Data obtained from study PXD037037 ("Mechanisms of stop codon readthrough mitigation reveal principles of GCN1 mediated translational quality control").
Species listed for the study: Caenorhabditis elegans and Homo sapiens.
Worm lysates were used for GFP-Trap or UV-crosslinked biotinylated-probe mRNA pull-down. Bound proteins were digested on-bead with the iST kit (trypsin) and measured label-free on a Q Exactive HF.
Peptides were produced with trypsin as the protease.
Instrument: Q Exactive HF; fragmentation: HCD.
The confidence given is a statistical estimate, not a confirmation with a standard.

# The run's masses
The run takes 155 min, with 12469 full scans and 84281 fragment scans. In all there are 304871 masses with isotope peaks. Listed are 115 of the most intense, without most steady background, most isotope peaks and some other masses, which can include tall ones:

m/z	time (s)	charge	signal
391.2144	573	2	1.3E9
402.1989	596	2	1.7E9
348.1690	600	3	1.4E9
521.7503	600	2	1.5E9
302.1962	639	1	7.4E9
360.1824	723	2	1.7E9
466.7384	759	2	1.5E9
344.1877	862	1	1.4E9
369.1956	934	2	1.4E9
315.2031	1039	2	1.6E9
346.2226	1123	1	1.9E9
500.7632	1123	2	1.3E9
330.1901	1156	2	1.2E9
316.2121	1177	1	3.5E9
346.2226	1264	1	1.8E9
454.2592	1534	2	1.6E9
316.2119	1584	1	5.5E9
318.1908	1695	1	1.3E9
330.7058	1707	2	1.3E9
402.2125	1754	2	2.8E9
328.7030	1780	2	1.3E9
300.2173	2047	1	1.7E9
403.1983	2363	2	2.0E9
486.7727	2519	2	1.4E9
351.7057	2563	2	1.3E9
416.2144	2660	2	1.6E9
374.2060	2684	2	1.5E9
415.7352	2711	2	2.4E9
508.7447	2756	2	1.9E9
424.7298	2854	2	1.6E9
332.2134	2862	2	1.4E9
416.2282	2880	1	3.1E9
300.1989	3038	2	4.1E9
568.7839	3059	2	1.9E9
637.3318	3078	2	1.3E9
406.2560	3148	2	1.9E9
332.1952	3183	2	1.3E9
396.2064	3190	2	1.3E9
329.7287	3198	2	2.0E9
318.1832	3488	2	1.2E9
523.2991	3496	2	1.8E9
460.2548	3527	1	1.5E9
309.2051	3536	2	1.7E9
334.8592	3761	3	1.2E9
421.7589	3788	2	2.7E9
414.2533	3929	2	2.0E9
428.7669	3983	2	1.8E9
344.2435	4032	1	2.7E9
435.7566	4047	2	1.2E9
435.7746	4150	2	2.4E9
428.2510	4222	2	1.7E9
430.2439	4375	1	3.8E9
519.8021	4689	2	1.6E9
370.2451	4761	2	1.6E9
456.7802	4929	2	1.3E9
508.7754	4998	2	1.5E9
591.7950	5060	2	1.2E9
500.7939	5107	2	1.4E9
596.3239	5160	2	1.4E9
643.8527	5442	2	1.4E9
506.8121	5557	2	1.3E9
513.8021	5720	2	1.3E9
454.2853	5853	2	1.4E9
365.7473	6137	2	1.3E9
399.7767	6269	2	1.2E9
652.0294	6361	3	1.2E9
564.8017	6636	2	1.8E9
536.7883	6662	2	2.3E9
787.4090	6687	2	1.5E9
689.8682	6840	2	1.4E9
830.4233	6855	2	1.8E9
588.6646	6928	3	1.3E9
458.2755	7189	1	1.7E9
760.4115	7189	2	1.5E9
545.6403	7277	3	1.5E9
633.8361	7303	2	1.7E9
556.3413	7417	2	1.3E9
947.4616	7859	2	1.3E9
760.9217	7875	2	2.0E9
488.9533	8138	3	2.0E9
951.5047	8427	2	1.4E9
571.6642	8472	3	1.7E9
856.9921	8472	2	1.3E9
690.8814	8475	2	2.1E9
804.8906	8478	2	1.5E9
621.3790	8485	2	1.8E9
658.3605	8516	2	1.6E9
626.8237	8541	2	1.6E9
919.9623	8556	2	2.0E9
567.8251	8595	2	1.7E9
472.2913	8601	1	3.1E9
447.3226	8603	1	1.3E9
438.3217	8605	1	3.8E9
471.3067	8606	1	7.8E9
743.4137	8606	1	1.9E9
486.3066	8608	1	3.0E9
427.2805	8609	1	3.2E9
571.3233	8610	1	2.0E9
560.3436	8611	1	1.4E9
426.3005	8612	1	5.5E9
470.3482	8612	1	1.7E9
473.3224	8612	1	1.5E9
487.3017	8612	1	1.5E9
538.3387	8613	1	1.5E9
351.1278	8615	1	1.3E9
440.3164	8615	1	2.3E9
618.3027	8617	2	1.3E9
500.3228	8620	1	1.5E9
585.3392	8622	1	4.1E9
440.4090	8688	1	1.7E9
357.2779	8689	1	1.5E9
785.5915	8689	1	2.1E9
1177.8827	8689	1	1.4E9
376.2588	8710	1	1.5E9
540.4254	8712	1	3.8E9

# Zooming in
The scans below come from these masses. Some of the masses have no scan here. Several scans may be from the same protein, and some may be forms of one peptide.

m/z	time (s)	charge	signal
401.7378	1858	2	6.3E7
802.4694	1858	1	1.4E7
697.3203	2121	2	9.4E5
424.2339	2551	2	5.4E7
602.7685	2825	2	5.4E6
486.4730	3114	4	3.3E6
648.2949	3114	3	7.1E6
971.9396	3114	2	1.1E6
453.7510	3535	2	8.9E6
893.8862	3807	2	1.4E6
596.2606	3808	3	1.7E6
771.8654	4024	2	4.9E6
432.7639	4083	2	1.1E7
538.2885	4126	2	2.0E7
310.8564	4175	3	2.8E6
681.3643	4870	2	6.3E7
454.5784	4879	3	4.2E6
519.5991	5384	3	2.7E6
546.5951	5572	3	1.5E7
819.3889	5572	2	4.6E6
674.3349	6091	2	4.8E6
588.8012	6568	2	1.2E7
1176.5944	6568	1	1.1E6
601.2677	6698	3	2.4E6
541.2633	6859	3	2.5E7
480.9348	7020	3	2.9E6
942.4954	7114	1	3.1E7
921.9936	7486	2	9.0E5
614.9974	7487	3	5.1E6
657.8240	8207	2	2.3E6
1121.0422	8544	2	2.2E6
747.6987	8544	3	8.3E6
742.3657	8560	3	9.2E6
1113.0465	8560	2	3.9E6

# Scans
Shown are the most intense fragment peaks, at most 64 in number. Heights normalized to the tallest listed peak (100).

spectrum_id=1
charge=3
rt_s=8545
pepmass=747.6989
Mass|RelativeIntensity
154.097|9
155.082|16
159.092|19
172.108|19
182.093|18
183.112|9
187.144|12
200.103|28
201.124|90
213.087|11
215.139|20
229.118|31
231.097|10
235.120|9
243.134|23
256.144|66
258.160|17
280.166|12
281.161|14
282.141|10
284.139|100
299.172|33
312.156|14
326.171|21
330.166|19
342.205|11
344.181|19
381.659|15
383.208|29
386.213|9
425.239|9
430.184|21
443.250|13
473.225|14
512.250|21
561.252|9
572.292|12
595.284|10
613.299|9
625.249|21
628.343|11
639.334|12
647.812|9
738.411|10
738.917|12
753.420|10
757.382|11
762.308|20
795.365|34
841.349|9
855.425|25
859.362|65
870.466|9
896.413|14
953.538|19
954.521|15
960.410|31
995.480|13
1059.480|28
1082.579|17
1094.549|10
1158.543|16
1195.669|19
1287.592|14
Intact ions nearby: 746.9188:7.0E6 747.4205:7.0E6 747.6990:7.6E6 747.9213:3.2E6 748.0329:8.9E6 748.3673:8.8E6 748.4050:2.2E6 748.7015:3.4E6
Peak identities:
- 625.25: y5
- 762.31: y6 +H
- 381.66: y6++
- 859.36: y7 +P
- 430.18: y7++
- 960.41: y8 +T
- 1059.48: y9 +V
- 1158.54: y10 +V
- 1287.59: y11 +E
- 229.12: b2 +DL
- 326.17: b3 +P
- 512.25: b4 +W
- 561.25: y5-CH4SO
- 795.37: y7-CH4SO
- 841.35: y7-H2O
- 896.41: y8-CH4SO
- 995.48: y9-CH4SO
- 1094.55: y10-CH4SO
- 201.12: a2
- 312.16: internal VET-H2O
- 330.17: internal VET
- 342.21: internal LEV
- 344.18: internal ETL
- 383.21: internal PWV
- 443.25: internal VETL
- 473.23: internal ETLE
- 613.30: internal PWVET
- 159.09: immonium W
Best hit: DLPWVETLEVVTPHSEM[Oxidation]DK, probability 99%

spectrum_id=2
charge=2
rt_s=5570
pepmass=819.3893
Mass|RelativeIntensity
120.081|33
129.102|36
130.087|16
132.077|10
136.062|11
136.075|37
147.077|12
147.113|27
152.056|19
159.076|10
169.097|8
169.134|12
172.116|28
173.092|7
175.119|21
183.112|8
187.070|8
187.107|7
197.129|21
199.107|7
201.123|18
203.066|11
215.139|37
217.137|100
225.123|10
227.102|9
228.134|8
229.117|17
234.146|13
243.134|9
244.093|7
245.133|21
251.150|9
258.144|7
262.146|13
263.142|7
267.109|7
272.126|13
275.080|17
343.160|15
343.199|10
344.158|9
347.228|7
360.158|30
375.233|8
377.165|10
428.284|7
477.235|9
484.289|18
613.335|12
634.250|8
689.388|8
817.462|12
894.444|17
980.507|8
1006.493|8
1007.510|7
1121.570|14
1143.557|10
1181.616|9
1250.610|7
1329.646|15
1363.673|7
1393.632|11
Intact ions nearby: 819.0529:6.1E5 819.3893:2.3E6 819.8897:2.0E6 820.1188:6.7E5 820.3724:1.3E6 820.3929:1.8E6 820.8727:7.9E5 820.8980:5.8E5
Peak identities:
- 147.11: y1 +K
- 234.15: y2 +S
- 347.23: y3 +L
- 484.29: y4 +H
- 613.34: y5 +E
- 1006.49: y8 +FM[Oxidation]V
- 1393.63: y12
- 245.13: b2 +MI
- 360.16: b3 +D
- 129.10: y1-H2O
- 130.09: y1-NH3
- 1329.65: y12-CH4SO
- 217.14: a2
- 120.08: immonium F
Best hit: MIDASNFM[Oxidation]VEHLSK, probability 99%

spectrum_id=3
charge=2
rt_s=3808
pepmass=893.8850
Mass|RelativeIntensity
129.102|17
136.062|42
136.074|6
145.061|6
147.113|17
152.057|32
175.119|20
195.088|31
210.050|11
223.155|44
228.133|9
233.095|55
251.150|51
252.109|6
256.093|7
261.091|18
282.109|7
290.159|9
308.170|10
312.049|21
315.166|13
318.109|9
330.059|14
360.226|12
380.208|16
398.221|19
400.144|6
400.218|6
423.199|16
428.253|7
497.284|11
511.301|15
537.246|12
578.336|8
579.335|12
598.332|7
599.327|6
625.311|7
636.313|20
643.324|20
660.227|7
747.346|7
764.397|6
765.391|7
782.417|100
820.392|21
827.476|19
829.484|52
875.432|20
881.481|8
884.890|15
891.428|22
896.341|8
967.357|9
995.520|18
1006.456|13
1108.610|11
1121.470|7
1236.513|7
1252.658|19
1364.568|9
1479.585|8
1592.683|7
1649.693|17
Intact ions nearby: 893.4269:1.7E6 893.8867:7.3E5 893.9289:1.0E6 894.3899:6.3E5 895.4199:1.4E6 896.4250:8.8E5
Peak identities:
- 175.12: y1 +R
- 820.39: y8
- 891.43: y9 +A
- 1006.46: y10 +D
- 1121.47: y11 +D
- 1236.51: y12 +D
- 1364.57: y13 +Q
- 1479.59: y14 +D
- 1592.68: y15 +L
- 1649.69: y16 +G
- 195.09: b2 +HG
- 308.17: b3 +L
- 423.20: b4 +D
- 896.34: b8
- 967.36: b9 +A
- 290.16: b3-H2O
- 884.89: precursor-H2O++
Best hit: HGLDQDDDAPTGAFGDR, probability 99%

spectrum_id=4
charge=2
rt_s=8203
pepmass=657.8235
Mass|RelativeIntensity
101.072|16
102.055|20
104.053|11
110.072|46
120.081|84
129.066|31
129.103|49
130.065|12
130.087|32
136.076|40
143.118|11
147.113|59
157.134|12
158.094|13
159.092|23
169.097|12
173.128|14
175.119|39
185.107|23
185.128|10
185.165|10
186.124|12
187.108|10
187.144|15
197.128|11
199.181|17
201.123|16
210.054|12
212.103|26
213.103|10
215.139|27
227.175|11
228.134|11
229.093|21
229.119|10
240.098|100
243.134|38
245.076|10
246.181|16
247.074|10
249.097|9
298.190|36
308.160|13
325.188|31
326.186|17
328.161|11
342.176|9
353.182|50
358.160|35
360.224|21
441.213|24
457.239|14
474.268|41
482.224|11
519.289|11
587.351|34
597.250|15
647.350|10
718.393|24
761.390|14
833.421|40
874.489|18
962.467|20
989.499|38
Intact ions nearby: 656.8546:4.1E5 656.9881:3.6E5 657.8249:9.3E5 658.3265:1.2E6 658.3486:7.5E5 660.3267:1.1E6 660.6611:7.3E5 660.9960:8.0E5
Peak identities:
- 147.11: y1 +K
- 246.18: y2 +V
- 360.22: y3 +N
- 474.27: y4 +N
- 587.35: y5 +L
- 718.39: y6 +M
- 833.42: y7 +D
- 962.47: y8 +E
- 240.10: b2 +[Gln->pyro-Glu]-QQ
- 353.18: b3 +L
- 482.22: b4 +E
- 597.25: b5 +D
- 129.10: y1-H2O
- 130.09: y1-NH3
- 457.24: y4-NH3
- 212.10: a2
- 325.19: a3
- 328.16: internal NNV
- 342.18: internal LNN
- 358.16: internal LED
- 101.07: immonium Q
- 102.06: immonium E
- 104.05: immonium M
Best hit: [Gln->pyro-Glu]-QQLEDMLNNVK, probability 99%

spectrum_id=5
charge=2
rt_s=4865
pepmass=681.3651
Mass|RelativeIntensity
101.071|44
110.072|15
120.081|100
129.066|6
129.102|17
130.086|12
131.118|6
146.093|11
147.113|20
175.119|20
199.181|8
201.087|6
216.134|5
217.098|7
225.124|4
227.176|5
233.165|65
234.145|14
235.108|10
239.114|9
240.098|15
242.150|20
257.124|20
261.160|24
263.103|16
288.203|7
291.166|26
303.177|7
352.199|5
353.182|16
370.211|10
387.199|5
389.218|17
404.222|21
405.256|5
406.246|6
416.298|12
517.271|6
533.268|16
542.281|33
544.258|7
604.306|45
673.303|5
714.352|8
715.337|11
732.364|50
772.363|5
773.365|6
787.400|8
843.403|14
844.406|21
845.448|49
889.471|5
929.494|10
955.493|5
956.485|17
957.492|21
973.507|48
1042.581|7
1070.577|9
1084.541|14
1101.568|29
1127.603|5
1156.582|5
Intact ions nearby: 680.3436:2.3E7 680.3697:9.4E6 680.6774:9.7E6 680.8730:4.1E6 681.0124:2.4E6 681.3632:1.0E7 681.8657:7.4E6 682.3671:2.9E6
Peak identities:
- 175.12: y1 +R
- 303.18: y2 +Q
- 404.22: y3 +T
- 533.27: y4 +E
- 604.31: y5 +A
- 732.36: y6 +Q
- 845.45: y7 +L
- 973.51: y8 +Q
- 1101.57: y9 +Q
- 261.16: b2 +FL
- 389.22: b3 +Q
- 517.27: b4 +Q
- 387.20: y3-NH3
- 714.35: y6-H2O
- 715.34: y6-NH3
- 955.49: y8-H2O
- 956.49: y8-NH3
- 1084.54: y9-NH3
- 542.28: y9-H2O++
- 233.17: a2
- 201.09: internal AE
- 242.15: internal LQ
- 257.12: internal QQ
- 370.21: internal LQQ
- 101.07: immonium Q
- 120.08: immonium F
- 957.49: y8-NH3 isotope
Best hit: FLQQLQAETQR, probability 99%

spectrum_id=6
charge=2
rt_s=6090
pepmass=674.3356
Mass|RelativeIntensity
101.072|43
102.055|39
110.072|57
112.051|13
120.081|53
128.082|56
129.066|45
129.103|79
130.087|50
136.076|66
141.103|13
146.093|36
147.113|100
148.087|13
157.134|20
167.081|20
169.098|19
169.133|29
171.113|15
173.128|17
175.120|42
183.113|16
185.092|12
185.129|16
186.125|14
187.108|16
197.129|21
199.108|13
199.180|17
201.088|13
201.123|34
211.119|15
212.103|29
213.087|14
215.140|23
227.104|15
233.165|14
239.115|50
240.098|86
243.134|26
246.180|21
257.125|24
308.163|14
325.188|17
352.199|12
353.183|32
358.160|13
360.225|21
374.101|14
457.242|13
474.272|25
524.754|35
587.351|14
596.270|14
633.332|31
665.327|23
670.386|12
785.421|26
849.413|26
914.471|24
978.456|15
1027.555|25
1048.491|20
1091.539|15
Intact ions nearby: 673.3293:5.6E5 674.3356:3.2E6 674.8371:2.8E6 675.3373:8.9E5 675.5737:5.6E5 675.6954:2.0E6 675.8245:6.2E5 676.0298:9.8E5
Relative to scan 4, the neutral mass is about 33.02 Da heavier. Recurring here: that scan's y1, y2, y3, y4 and y5.
Peak identities:
- 147.11: y1 +K
- 246.18: y2 +V
- 360.23: y3 +N
- 474.27: y4 +N
- 587.35: y5 +L
- 849.41: y7 +DM[Oxidation]
- 978.46: y8 +E
- 1091.54: y9 +L
- 257.13: b2 +QQ
- 129.10: y1-H2O
- 130.09: y1-NH3
- 457.24: y4-NH3
- 670.39: y6-CH4SO
- 785.42: y7-CH4SO
- 239.12: b2-H2O
- 240.10: b2-NH3
- 352.20: b3-H2O
- 353.18: b3-NH3
- 596.27: b5-H2O
- 101.07: a1
- 665.33: precursor-H2O++
- 358.16: internal LED
- 102.06: immonium E
Best hit: QQLEDM[Oxidation]LNNVK, probability 99%

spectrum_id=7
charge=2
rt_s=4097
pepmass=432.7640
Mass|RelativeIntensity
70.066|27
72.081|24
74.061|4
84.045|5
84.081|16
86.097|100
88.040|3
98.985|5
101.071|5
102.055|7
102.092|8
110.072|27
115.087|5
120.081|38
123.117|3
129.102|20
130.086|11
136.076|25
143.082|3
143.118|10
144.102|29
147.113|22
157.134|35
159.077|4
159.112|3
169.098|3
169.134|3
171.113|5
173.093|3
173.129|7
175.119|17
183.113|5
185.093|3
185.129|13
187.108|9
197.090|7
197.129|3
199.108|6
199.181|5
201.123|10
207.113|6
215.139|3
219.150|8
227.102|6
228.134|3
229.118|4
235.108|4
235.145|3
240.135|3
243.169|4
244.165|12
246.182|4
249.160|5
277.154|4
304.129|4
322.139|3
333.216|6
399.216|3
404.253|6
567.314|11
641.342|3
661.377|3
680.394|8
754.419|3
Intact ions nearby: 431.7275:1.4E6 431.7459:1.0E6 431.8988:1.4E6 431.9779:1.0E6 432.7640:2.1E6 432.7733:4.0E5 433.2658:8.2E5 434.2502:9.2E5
Peak identities:
- 147.11: y1 +K
- 246.18: y2 +V
- 333.22: y3 +S
- 404.25: y4 +A
- 567.31: y5 +Y
- 680.39: y6 +I
- 185.13: b2 +AL
- 129.10: y1-H2O
- 130.09: y1-NH3
- 157.13: a2
- 159.08: internal AS
- 159.11: internal SV-CO
- 169.10: internal SV-H2O
- 187.11: internal SV
- 207.11: internal YA-CO
- 235.11: internal YA
- 249.16: internal IY-CO
- 277.15: internal IY
- 304.13: internal YAS-H2O
- 322.14: internal YAS
- 72.08: immonium V
- 84.08: immonium K-NH3
- 86.10: immonium L/I
- 136.08: immonium Y
Best hit: ALIYASVK, probability 95%

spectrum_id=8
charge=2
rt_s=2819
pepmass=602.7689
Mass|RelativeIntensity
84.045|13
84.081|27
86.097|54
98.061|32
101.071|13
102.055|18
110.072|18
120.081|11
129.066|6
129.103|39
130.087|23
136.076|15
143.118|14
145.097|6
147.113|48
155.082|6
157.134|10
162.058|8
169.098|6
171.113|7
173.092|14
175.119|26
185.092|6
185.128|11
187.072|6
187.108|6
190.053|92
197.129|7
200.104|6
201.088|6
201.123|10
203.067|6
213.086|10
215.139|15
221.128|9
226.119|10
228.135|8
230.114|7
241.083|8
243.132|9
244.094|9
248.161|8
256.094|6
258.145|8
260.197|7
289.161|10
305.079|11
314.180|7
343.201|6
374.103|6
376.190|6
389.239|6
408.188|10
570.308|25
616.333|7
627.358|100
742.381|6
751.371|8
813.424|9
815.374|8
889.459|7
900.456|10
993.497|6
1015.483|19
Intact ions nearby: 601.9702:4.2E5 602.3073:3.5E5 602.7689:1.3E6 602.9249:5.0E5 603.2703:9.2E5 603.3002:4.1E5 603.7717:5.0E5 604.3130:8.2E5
Peak identities:
- 175.12: y1 +R
- 289.16: y2 +N
- 627.36: y5 +PQL
- 314.18: y5++
- 742.38: y6 +D
- 813.42: y7 +A
- 900.46: y8 +S
- 1015.48: y9 +D
- 190.05: b1 +[Acetyl]-M[Oxidation]
- 305.08: b2 +D
- 241.08: b2-CH4SO
- 374.10: b3-H2O
- 162.06: a1
- 84.05: immonium Q-NH3
- 86.10: immonium L/I
- 101.07: immonium Q
Best hit: [Acetyl]-M[Oxidation]DSADPQLNR, probability 99%

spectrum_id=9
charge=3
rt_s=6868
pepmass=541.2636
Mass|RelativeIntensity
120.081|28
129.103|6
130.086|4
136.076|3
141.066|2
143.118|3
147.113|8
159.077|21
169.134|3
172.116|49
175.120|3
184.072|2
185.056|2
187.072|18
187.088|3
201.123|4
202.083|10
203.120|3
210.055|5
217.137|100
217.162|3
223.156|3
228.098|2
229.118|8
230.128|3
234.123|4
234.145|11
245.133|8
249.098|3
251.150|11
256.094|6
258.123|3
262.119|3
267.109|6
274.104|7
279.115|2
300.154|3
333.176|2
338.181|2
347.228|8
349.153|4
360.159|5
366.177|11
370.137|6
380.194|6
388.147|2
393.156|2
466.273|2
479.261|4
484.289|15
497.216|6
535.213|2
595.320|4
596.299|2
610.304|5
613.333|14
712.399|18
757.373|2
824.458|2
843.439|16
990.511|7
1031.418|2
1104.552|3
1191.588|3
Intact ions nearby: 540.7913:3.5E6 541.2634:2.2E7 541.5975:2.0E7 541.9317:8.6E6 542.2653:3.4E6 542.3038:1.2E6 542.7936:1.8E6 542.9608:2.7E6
Against scan 2, this peptide measures about 16.00 Da lighter. The peaks in common include scan 2's b2, b3, y1, y2, y3, y4 and y5. Moved by the same mass: that scan's y8 to 990.51.
Peak identities:
- 147.11: y1 +K
- 234.15: y2 +S
- 347.23: y3 +L
- 484.29: y4 +H
- 613.33: y5 +E
- 712.40: y6 +V
- 843.44: y7 +M
- 990.51: y8 +F
- 1104.55: y9 +N
- 1191.59: y10 +S
- 596.30: y10++
- 245.13: b2 +MI
- 360.16: b3 +D
- 129.10: y1-H2O
- 130.09: y1-NH3
- 466.27: y4-H2O
- 595.32: y5-H2O
- 217.14: a2
- 141.07: internal AS-H2O
- 159.08: internal AS
- 184.07: internal SN-H2O
- 187.07: internal DA
- 201.12: internal LS
- 202.08: internal SN
- 223.16: internal HL-CO
- 229.12: internal ID
- 234.12: internal NF-CO
- 249.10: internal EH-H2O
- 251.15: internal HL
- 256.09: internal DAS-H2O
- 262.12: internal NF
- 267.11: internal EH
- 274.10: internal DAS
- 279.12: internal FM
- 300.15: internal IDA
- 338.18: internal HLS
- 349.15: internal SNF
- 366.18: internal VEH
- 380.19: internal EHL
- 388.15: internal DASN
- 479.26: internal VEHL
- 497.22: internal MVEH
- 120.08: immonium F
Best hit: MIDASNFMVEHLSK, probability 99%

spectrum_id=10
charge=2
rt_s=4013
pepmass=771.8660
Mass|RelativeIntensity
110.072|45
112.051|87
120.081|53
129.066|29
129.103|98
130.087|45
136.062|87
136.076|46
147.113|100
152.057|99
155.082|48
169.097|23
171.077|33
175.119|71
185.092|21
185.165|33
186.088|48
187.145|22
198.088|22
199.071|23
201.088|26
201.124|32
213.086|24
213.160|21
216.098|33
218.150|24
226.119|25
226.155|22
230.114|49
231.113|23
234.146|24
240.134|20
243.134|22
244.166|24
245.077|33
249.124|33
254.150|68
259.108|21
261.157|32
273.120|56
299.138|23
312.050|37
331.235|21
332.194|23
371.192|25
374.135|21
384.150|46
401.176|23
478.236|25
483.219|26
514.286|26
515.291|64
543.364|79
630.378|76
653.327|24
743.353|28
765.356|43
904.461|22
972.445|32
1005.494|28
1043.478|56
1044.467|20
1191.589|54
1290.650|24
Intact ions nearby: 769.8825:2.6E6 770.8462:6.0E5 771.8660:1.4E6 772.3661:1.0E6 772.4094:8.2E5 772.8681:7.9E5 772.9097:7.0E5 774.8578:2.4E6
Peak identities:
- 147.11: y1 +K
- 261.16: y2 +N
- 332.19: y3 +A
- 653.33: y6 +YSA
- 972.45: y9 +GFD
- 1043.48: y10 +A
- 216.10: b2 +QS
- 273.12: b3 +G
- 401.18: b4 +Q
- 129.10: y1-H2O
- 130.09: y1-NH3
- 198.09: b2-H2O
- 199.07: b2-NH3
- 384.15: b4-NH3
- 483.22: b5-NH3
- 230.11: internal SAA
- 120.08: immonium F
- 136.08: immonium Y
Best hit: QSGQVAGFDYSAANK, probability 99%

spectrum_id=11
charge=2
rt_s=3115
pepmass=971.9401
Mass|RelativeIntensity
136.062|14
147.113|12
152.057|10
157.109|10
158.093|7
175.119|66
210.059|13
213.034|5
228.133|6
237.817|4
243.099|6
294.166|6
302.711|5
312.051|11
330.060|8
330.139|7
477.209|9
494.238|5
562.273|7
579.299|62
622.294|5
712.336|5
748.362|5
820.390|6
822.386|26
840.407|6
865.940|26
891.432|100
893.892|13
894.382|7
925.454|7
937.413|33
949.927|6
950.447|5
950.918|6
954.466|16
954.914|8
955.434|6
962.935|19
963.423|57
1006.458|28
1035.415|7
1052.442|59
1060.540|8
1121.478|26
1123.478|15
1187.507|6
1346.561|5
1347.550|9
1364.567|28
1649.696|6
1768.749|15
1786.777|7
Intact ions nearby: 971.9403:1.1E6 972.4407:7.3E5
Relative to scan 3, this peptide measures about 156.11 Da heavier. Shared peaks include that scan's y1, y8, y9, y10, y11, y13 and y16. Moved by the same mass: that scan's b4 to 579.30 (b5 here), b8 to 1052.44 (b9 here), b9 to 1123.48 (b10 here).
Peak identities:
- 175.12: y1 +R
- 494.24: y4 +FGD
- 622.29: y6 +GA
- 820.39: y8 +PT
- 891.43: y9 +A
- 1006.46: y10 +D
- 1121.48: y11 +D
- 1364.57: y13 +QD
- 1649.70: y16 +GLD
- 1786.78: y17 +H
- 893.89: y17++
- 294.17: b2 +RH
- 579.30: b5 +GLD
- 822.39: b7 +QD
- 937.41: b8 +D
- 1052.44: b9 +D
- 1123.48: b10 +A
- 1768.75: b17
- 157.11: y1-H2O
- 158.09: y1-NH3
- 330.14: y3-NH3
- 477.21: y4-NH3
- 1346.56: y13-H2O
- 1347.55: y13-NH3
- 562.27: b5-NH3
- 1035.42: b9-NH3
- 962.94: precursor-H2O++
- 963.42: precursor-NH3++
Best hit: RHGLDQDDDAPTGAFGDR, probability 99%

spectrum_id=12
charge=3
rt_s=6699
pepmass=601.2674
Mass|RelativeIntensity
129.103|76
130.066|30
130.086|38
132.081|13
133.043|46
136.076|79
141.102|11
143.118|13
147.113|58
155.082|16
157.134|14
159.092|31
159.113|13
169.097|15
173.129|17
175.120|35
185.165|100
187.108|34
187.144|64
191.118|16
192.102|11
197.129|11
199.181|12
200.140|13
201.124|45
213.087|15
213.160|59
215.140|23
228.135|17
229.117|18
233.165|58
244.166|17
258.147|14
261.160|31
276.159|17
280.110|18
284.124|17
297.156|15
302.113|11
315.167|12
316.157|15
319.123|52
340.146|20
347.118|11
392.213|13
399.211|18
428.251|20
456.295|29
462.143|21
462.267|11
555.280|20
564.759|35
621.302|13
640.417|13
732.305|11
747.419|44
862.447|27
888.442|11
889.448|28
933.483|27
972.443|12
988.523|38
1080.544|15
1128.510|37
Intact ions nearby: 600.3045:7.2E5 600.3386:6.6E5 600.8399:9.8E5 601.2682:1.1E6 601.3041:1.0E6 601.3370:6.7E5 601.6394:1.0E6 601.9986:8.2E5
Peak identities:
- 147.11: y1 +K
- 428.25: y4 +PPS
- 747.42: y6 +YR
- 862.45: y7 +D
- 933.48: y8 +A
- 1080.54: y9 +F
- 347.12: b2 +C[Carbamidomethyl]W
- 462.14: b3 +D
- 129.10: y1-H2O
- 130.09: y1-NH3
- 133.04: a1
- 319.12: a2
- 136.08: immonium Y
- 159.09: immonium W
Best hit: C[Carbamidomethyl]WDVC[Carbamidomethyl]FADYRPPSK at M+1, probability 99%

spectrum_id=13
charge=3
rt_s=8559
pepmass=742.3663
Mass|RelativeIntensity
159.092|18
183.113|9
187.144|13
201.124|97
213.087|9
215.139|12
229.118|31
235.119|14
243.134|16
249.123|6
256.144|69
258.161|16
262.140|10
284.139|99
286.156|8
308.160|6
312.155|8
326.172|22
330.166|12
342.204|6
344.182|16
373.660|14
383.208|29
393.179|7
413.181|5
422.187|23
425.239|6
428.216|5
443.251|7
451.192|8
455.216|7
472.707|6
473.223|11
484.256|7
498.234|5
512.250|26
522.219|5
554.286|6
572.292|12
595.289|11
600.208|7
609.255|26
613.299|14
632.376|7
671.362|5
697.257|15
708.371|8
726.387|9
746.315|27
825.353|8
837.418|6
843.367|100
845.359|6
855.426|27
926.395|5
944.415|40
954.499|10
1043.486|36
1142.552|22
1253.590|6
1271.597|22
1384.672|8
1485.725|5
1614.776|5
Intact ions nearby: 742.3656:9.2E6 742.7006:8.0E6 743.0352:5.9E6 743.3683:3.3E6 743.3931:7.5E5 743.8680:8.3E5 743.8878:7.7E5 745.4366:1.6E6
Compared with scan 1, this peptide measures about 16.00 Da lighter. The peaks in common include that scan's b2, b3 and b4. Shifted by that mass, divided by the ion's charge: that scan's y5 to 609.26, y6 to 746.32, y6++ to 373.66, y7 to 843.37, y7++ to 422.19.
Peak identities:
- 262.14: y2 +DK
- 393.18: y3 +M
- 522.22: y4 +E
- 609.26: y5 +S
- 746.32: y6 +H
- 373.66: y6++
- 843.37: y7 +P
- 422.19: y7++
- 944.42: y8 +T
- 472.71: y8++
- 1043.49: y9 +V
- 1142.55: y10 +V
- 1271.60: y11 +E
- 1384.67: y12 +L
- 1485.73: y13 +T
- 1614.78: y14 +E
- 229.12: b2 +DL
- 326.17: b3 +P
- 512.25: b4 +W
- 954.50: b8
- 825.35: y7-H2O
- 413.18: y7-H2O++
- 1253.59: y11-H2O
- 308.16: b3-H2O
- 201.12: a2
- 484.26: a4
- 187.14: internal TL-CO
- 215.14: internal TL
- 235.12: internal PH
- 243.13: internal LE
- 256.14: internal PW-CO
- 258.16: internal WV-CO
- 284.14: internal PW
- 286.16: internal WV
- 312.16: internal VET-H2O
- 330.17: internal VET
- 342.20: internal LEV
- 344.18: internal ETL
- 383.21: internal PWV
- 443.25: internal VETL
- 451.19: internal PHSE
- 473.22: internal ETLE
- 613.30: internal PWVET
- 697.26: internal PHSEMD
- 726.39: internal PWVETL
- 159.09: immonium W
Best hit: DLPWVETLEVVTPHSEMDK, probability 99%

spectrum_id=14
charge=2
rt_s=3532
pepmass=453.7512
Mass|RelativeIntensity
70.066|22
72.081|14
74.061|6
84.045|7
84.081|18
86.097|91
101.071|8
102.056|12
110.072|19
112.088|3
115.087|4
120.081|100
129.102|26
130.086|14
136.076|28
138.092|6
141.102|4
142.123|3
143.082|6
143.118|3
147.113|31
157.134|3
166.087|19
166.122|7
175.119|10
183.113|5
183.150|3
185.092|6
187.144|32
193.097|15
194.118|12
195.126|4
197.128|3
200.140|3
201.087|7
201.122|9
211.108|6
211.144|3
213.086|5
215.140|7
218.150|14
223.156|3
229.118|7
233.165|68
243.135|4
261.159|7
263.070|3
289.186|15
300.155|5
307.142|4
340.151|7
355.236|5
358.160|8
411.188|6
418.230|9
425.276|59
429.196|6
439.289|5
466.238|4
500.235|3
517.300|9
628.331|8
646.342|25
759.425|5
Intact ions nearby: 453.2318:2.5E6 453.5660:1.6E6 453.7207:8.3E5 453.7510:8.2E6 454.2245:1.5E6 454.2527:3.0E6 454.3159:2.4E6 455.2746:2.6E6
Peak identities:
- 147.11: y1 +K
- 218.15: y2 +A
- 289.19: y3 +A
- 418.23: y4 +E
- 517.30: y5 +V
- 646.34: y6 +E
- 759.43: y7 +I
- 261.16: b2 +FI
- 129.10: y1-H2O
- 130.09: y1-NH3
- 200.14: y2-H2O
- 201.12: y2-NH3
- 628.33: y6-H2O
- 233.17: a2
- 115.09: internal AA-CO
- 143.08: internal AA
- 201.09: internal EA
- 211.11: internal EV-H2O
- 215.14: internal IE-CO
- 229.12: internal EV
- 243.14: internal IE
- 300.16: internal VEA
- 340.15: internal EVE-H2O
- 358.16: internal EVE
- 429.20: internal EVEA
- 72.08: immonium V
- 84.05: immonium E-H2O
- 84.08: immonium K-NH3
- 86.10: immonium L/I
- 102.06: immonium E
- 120.08: immonium F
Best hit: FIEVEAAK, probability 99%

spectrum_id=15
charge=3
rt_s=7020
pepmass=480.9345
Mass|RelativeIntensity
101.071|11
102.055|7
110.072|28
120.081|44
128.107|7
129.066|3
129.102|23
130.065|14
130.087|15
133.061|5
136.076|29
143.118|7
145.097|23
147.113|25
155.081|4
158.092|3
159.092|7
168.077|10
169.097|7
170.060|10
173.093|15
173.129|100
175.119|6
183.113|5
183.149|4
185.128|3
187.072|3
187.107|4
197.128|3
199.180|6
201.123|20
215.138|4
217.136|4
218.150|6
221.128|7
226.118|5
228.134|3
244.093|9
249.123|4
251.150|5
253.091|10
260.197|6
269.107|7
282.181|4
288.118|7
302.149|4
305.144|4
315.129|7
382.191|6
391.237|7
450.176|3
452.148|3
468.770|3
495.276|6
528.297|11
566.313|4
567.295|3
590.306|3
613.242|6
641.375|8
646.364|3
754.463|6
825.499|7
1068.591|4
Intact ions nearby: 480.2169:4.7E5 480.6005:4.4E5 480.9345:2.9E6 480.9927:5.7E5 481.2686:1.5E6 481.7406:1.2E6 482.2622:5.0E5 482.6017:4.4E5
Peak identities:
- 147.11: y1 +K
- 260.20: y2 +I
- 391.24: y3 +M
- 528.30: y4 +H
- 641.38: y5 +I
- 754.46: y6 +L
- 825.50: y7 +A
- 1068.59: y9 +DQ
- 201.12: b2 +SI
- 129.10: y1-H2O
- 130.09: y1-NH3
- 468.77: y8-NH3++
- 183.11: b2-H2O
- 173.13: a2
- 288.12: internal TAD
- 315.13: internal ADQ
- 382.19: internal IHM
- 495.28: internal LIHM
- 101.07: immonium Q
- 110.07: immonium H
Best hit: SITADQALIHMIK, probability 99%

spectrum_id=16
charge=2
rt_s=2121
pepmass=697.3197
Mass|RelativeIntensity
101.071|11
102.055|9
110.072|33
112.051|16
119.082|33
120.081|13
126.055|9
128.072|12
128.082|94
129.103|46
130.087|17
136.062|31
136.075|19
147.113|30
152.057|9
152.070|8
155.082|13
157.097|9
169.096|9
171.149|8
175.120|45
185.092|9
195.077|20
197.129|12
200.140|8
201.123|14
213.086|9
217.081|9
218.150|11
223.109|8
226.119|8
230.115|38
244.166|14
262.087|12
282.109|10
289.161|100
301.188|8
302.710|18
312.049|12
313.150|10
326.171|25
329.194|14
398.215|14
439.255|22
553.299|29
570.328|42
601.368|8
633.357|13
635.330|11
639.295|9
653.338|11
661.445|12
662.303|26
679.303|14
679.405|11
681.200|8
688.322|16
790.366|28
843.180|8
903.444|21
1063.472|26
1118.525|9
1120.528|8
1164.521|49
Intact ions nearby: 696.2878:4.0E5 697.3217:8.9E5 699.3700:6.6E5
Peak identities:
- 175.12: y1 +R
- 289.16: y2 +N
- 662.30: y5 +NC[Carbamidomethyl]V
- 790.37: y6 +Q
- 903.44: y7 +I
- 1063.47: y8 +C[Carbamidomethyl]
- 1164.52: y9 +T
- 230.12: b2 +TQ
- 213.09: b2-NH3
- 313.15: b3-H2O
- 688.32: precursor-H2O++
- 101.07: immonium Q
Best hit: TQTC[Carbamidomethyl]IQNC[Carbamidomethyl]VNR, probability 99%

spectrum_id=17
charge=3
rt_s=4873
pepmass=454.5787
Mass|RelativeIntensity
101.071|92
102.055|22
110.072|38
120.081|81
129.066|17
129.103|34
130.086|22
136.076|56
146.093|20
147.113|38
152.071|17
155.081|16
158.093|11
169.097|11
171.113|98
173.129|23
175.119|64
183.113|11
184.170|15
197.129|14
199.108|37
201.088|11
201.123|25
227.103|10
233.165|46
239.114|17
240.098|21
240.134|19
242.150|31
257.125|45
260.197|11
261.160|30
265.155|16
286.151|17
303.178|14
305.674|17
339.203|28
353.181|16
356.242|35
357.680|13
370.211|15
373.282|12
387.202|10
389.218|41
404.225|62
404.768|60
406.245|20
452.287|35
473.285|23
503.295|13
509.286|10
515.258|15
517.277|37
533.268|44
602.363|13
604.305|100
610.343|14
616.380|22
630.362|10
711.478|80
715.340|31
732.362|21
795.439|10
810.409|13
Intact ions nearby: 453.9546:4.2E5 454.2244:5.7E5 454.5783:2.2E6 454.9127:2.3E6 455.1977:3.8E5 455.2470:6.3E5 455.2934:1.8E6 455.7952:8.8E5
Same neutral mass as scan 5, in a different charge state and at about the same time. Recurring here: that scan's b3, b4, y1, y2, y3, y4, y5 and y6.
Peak identities:
- 175.12: y1 +R
- 303.18: y2 +Q
- 404.23: y3 +T
- 533.27: y4 +E
- 604.31: y5 +A
- 732.36: y6 +Q
- 261.16: b2 +FL
- 389.22: b3 +Q
- 517.28: b4 +Q
- 630.36: b5 +L
- 158.09: y1-NH3
- 286.15: y2-NH3
- 387.20: y3-NH3
- 515.26: y4-H2O
- 715.34: y6-NH3
- 357.68: y6-H2O++
- 233.17: a2
- 602.36: a5
- 370.21: internal LQQ
- 101.07: immonium Q
- 102.06: immonium E
- 120.08: immonium F
Best hit: FLQQLQAETQR, probability 99%

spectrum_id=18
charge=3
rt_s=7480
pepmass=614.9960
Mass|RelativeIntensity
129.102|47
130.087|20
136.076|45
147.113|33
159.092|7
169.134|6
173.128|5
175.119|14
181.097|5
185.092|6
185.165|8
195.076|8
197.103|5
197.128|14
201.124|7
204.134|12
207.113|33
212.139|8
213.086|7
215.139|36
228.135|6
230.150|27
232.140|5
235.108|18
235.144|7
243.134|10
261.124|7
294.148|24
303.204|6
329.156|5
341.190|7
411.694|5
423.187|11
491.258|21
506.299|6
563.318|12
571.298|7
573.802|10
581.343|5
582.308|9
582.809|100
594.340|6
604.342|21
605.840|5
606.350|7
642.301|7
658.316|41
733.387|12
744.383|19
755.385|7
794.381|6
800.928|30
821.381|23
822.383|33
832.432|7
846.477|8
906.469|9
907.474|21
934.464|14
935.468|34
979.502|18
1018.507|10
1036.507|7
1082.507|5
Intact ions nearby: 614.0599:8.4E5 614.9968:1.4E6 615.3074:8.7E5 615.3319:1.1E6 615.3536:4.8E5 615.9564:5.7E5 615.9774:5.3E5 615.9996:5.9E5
Peak identities:
- 175.12: y1 +R
- 491.26: y4 +SQT
- 604.34: y5 +L
- 733.39: y6 +E
- 846.48: y7 +L
- 744.38: y12++
- 800.93: y13++ +I
- 243.13: b2 +EI
- 581.34: b5-H2O
- 979.50: b8-H2O
- 215.14: a2
- 159.09: immonium W
Best hit: EIISRWPDLELSQTR, probability 99%

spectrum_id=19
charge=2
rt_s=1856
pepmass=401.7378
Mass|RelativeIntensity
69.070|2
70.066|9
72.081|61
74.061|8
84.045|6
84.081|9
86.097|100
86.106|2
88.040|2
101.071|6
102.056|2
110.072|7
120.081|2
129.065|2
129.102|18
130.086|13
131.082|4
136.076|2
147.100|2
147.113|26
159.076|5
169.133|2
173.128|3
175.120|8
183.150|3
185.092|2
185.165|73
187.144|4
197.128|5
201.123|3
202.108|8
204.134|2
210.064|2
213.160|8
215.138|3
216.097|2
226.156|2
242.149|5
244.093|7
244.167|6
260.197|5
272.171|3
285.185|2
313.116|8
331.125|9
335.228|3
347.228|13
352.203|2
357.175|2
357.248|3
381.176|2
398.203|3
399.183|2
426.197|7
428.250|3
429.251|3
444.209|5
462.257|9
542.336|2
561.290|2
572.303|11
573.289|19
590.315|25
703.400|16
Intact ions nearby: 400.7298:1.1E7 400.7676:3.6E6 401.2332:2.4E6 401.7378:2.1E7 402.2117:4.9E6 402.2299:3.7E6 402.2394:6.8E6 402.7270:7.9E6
Peak identities:
- 147.11: y1 +K
- 260.20: y2 +I
- 347.23: y3 +S
- 462.26: y4 +D
- 590.32: y5 +Q
- 703.40: y6 +I
- 352.20: y6++
- 213.16: b2 +VI
- 129.10: y1-H2O
- 130.09: y1-NH3
- 572.30: y5-H2O
- 573.29: y5-NH3
- 185.17: a2
- 173.13: internal SI-CO
- 201.12: internal SI
- 216.10: internal QD-CO
- 242.15: internal IQ
- 244.09: internal QD
- 313.12: internal QDS-H2O
- 331.13: internal QDS
- 357.18: internal IQD
- 444.21: internal IQDS
- 72.08: immonium V
- 84.05: immonium Q-NH3
- 84.08: immonium K-NH3
- 86.10: immonium L/I
- 88.04: immonium D
- 101.07: immonium Q
Best hit: VIQDSIK, probability 95%

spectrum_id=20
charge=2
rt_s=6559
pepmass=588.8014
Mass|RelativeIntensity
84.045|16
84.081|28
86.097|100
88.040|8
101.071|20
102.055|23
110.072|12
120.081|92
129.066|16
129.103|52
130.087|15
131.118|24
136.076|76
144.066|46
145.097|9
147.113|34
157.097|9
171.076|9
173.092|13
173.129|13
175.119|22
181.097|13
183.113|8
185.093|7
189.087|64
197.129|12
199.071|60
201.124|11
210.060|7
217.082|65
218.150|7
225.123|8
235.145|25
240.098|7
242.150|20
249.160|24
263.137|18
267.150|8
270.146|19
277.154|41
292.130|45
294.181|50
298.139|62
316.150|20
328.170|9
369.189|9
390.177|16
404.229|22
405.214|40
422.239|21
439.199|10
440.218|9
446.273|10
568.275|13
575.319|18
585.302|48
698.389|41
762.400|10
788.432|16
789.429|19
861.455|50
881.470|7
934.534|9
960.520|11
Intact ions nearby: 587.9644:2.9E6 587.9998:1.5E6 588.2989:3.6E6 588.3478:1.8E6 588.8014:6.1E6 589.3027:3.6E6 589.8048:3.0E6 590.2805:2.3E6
Peak identities:
- 147.11: y1 +K
- 294.18: y2 +F
- 422.24: y3 +Q
- 585.30: y4 +Y
- 698.39: y5 +L
- 861.46: y6 +Y
- 960.52: y7 +V
- 217.08: b2 +DT
- 316.15: b3 +V
- 129.10: y1-H2O
- 130.09: y1-NH3
- 277.15: y2-NH3
- 404.23: y3-H2O
- 405.21: y3-NH3
- 568.28: y4-NH3
- 199.07: b2-H2O
- 298.14: b3-H2O
- 88.04: a1
- 189.09: a2
- 173.13: internal TV-CO
- 183.11: internal TV-H2O
- 201.12: internal TV
- 235.15: internal VY-CO
- 263.14: internal VY
- 292.13: internal YQ
- 439.20: internal YQF
- 440.22: internal YLY
- 84.05: immonium Q-NH3
- 84.08: immonium K-NH3
- 86.10: immonium L/I
- 101.07: immonium Q
- 120.08: immonium F
- 136.08: immonium Y
Best hit: DTVYLYQFK, probability 99%

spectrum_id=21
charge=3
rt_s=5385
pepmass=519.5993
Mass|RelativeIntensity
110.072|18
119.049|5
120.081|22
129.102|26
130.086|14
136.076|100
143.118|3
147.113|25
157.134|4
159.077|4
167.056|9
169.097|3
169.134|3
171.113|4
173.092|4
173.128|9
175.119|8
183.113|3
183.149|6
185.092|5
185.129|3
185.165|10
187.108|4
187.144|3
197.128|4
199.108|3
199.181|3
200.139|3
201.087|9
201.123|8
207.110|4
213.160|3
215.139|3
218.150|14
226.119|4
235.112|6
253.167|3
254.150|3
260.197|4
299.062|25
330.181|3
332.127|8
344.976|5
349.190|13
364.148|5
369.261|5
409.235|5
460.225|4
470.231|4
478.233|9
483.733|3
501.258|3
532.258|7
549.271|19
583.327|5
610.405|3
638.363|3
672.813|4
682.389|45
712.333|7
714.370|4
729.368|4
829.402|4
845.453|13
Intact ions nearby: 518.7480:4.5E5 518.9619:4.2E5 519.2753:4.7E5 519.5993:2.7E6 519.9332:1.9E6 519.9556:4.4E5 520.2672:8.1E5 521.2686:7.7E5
Peak identities:
- 147.11: y1 +K
- 218.15: y2 +A
- 349.19: y3 +M
- 478.23: y4 +E
- 549.27: y5 +A
- 712.33: y6 +Y
- 672.81: y11++
- 213.16: b2 +VL
- 369.26: b3 +R
- 682.39: b6 +PTD
- 845.45: b7 +Y
- 129.10: y1-H2O
- 130.09: y1-NH3
- 200.14: y2-H2O
- 201.12: y2-NH3
- 460.23: y4-H2O
- 185.17: a2
- 171.11: internal PT-CO
- 173.09: internal AE-CO
- 199.11: internal PT
- 201.09: internal AE
- 332.13: internal AEM
- 364.15: internal YAE
- 136.08: immonium Y
Best hit: VLRPTDYYAEMAK, probability 99%

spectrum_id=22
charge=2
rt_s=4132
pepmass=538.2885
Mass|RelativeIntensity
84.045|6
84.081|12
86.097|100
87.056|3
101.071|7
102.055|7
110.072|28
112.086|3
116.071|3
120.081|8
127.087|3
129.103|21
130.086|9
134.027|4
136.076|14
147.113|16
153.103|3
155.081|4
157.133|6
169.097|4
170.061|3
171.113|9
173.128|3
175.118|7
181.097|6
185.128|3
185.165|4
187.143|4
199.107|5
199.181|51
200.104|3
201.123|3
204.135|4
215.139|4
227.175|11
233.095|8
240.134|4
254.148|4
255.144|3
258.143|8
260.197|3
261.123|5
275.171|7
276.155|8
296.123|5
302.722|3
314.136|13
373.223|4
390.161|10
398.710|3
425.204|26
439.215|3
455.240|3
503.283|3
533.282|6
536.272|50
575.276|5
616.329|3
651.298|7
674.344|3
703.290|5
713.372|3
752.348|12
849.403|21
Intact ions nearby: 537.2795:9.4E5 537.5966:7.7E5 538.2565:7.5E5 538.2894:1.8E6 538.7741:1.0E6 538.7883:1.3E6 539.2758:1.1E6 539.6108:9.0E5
Peak identities:
- 147.11: y1 +K
- 276.16: y2 +E
- 439.22: y3 +Y
- 536.27: y4 +P
- 651.30: y5 +D
- 752.35: y6 +T
- 849.40: y7 +P
- 425.20: y7++
- 227.18: b2 +IL
- 129.10: y1-H2O
- 130.09: y1-NH3
- 258.14: y2-H2O
- 199.18: a2
- 171.11: internal PT-CO
- 181.10: internal PT-H2O
- 199.11: internal PT
- 261.12: internal PY
- 296.12: internal PTD-H2O
- 314.14: internal PTD
- 703.29: internal PTDPYE
- 84.05: immonium E-H2O
- 84.08: immonium K-NH3
- 86.10: immonium L/I
- 102.06: immonium E
- 136.08: immonium Y
Best hit: ILPTDPYEK, probability 99%

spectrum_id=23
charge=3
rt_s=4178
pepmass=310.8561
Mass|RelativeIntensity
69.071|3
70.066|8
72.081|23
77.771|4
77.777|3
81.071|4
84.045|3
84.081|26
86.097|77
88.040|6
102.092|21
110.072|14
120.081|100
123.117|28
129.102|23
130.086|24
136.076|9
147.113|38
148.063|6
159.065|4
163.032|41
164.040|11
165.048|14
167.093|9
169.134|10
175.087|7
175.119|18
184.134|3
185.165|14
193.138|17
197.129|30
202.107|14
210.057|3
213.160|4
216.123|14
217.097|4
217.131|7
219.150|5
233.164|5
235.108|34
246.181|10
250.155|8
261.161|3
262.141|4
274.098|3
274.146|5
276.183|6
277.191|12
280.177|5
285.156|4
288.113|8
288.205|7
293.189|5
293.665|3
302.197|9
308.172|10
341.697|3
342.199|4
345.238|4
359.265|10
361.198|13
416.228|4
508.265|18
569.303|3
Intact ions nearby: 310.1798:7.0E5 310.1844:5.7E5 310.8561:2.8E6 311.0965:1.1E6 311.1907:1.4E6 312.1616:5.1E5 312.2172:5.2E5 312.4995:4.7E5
Peak identities: none made
Best hit: not identified

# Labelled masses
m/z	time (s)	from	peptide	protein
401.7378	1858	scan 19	VIQDSIK	cdr-6
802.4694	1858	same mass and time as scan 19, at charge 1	VIQDSIK	cdr-6
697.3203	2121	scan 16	TQTC[Carbamidomethyl]IQNC[Carbamidomethyl]VNR	ddp-1
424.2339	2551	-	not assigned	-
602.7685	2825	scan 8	[Acetyl]-M[Oxidation]DSADPQLNR	ddp-1
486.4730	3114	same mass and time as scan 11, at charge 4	RHGLDQDDDAPTGAFGDR	C18A3.3
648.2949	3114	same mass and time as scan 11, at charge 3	RHGLDQDDDAPTGAFGDR	C18A3.3
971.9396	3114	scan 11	RHGLDQDDDAPTGAFGDR	C18A3.3
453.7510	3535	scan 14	FIEVEAAK	cyc-2.2
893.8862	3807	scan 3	HGLDQDDDAPTGAFGDR	C18A3.3
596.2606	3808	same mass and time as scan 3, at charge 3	HGLDQDDDAPTGAFGDR	C18A3.3
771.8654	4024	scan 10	QSGQVAGFDYSAANK	cyc-2.2
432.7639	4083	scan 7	ALIYASVK	C02D5.4
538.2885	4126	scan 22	ILPTDPYEK	C02D5.4
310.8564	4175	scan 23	not assigned	-
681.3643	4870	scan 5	FLQQLQAETQR	ddp-1
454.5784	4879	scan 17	FLQQLQAETQR	ddp-1
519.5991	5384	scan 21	VLRPTDYYAEMAK	C18A3.3
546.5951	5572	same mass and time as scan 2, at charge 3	MIDASNFM[Oxidation]VEHLSK	ddp-1
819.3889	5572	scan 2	MIDASNFM[Oxidation]VEHLSK	ddp-1
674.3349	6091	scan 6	QQLEDM[Oxidation]LNNVK	C18A3.3
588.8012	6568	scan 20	DTVYLYQFK	cdr-6
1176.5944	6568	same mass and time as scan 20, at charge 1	DTVYLYQFK	cdr-6
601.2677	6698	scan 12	C[Carbamidomethyl]WDVC[Carbamidomethyl]FADYRPPSK at M+1	ddp-1
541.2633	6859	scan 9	MIDASNFMVEHLSK	ddp-1
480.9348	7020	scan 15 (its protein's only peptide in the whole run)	SITADQALIHMIK	slc-36.2 (rests on one peptide)
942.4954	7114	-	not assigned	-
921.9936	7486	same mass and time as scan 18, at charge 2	EIISRWPDLELSQTR	rpn-7
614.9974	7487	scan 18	EIISRWPDLELSQTR	rpn-7
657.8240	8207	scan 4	[Gln->pyro-Glu]-QQLEDMLNNVK	C18A3.3
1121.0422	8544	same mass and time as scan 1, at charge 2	DLPWVETLEVVTPHSEM[Oxidation]DK	C18A3.3
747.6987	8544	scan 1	DLPWVETLEVVTPHSEM[Oxidation]DK	C18A3.3
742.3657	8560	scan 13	DLPWVETLEVVTPHSEMDK	C18A3.3
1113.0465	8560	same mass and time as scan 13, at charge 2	DLPWVETLEVVTPHSEMDK	C18A3.3

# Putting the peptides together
- Scans 1, 3, 4, 6, 11, 13 and 21: 5 peptides of Probable rRNA-processing protein EBP2 homolog (C18A3.3, Q09958). These scans cover residues 102-120, 155-167 and 233-261 of its 340 residues.
- Scans 2, 5, 8, 9, 12, 16 and 17: 5 peptides of Mitochondrial import inner membrane translocase subunit Tim8 (ddp-1, Q9N408). These scans cover residues 1-21, 35-48 and 53-77 of its 83 residues.
- Scans 7 and 22: 2 peptides of Glutathione S-transferase omega (C02D5.4, D7SFI3). These scans cover residues 41-48 and 106-114 of its 254 residues.
- Scans 10 and 14: 2 peptides of Probable cytochrome c 2.2 (cyc-2.2, Q23240). These scans cover residues 54-68 and 112-119 of its 123 residues.
- Scans 19 and 20: 2 peptides of CaDmium Responsive (cdr-6, G5EET3). These scans cover residues 44-52 and 211-217 of its 277 residues.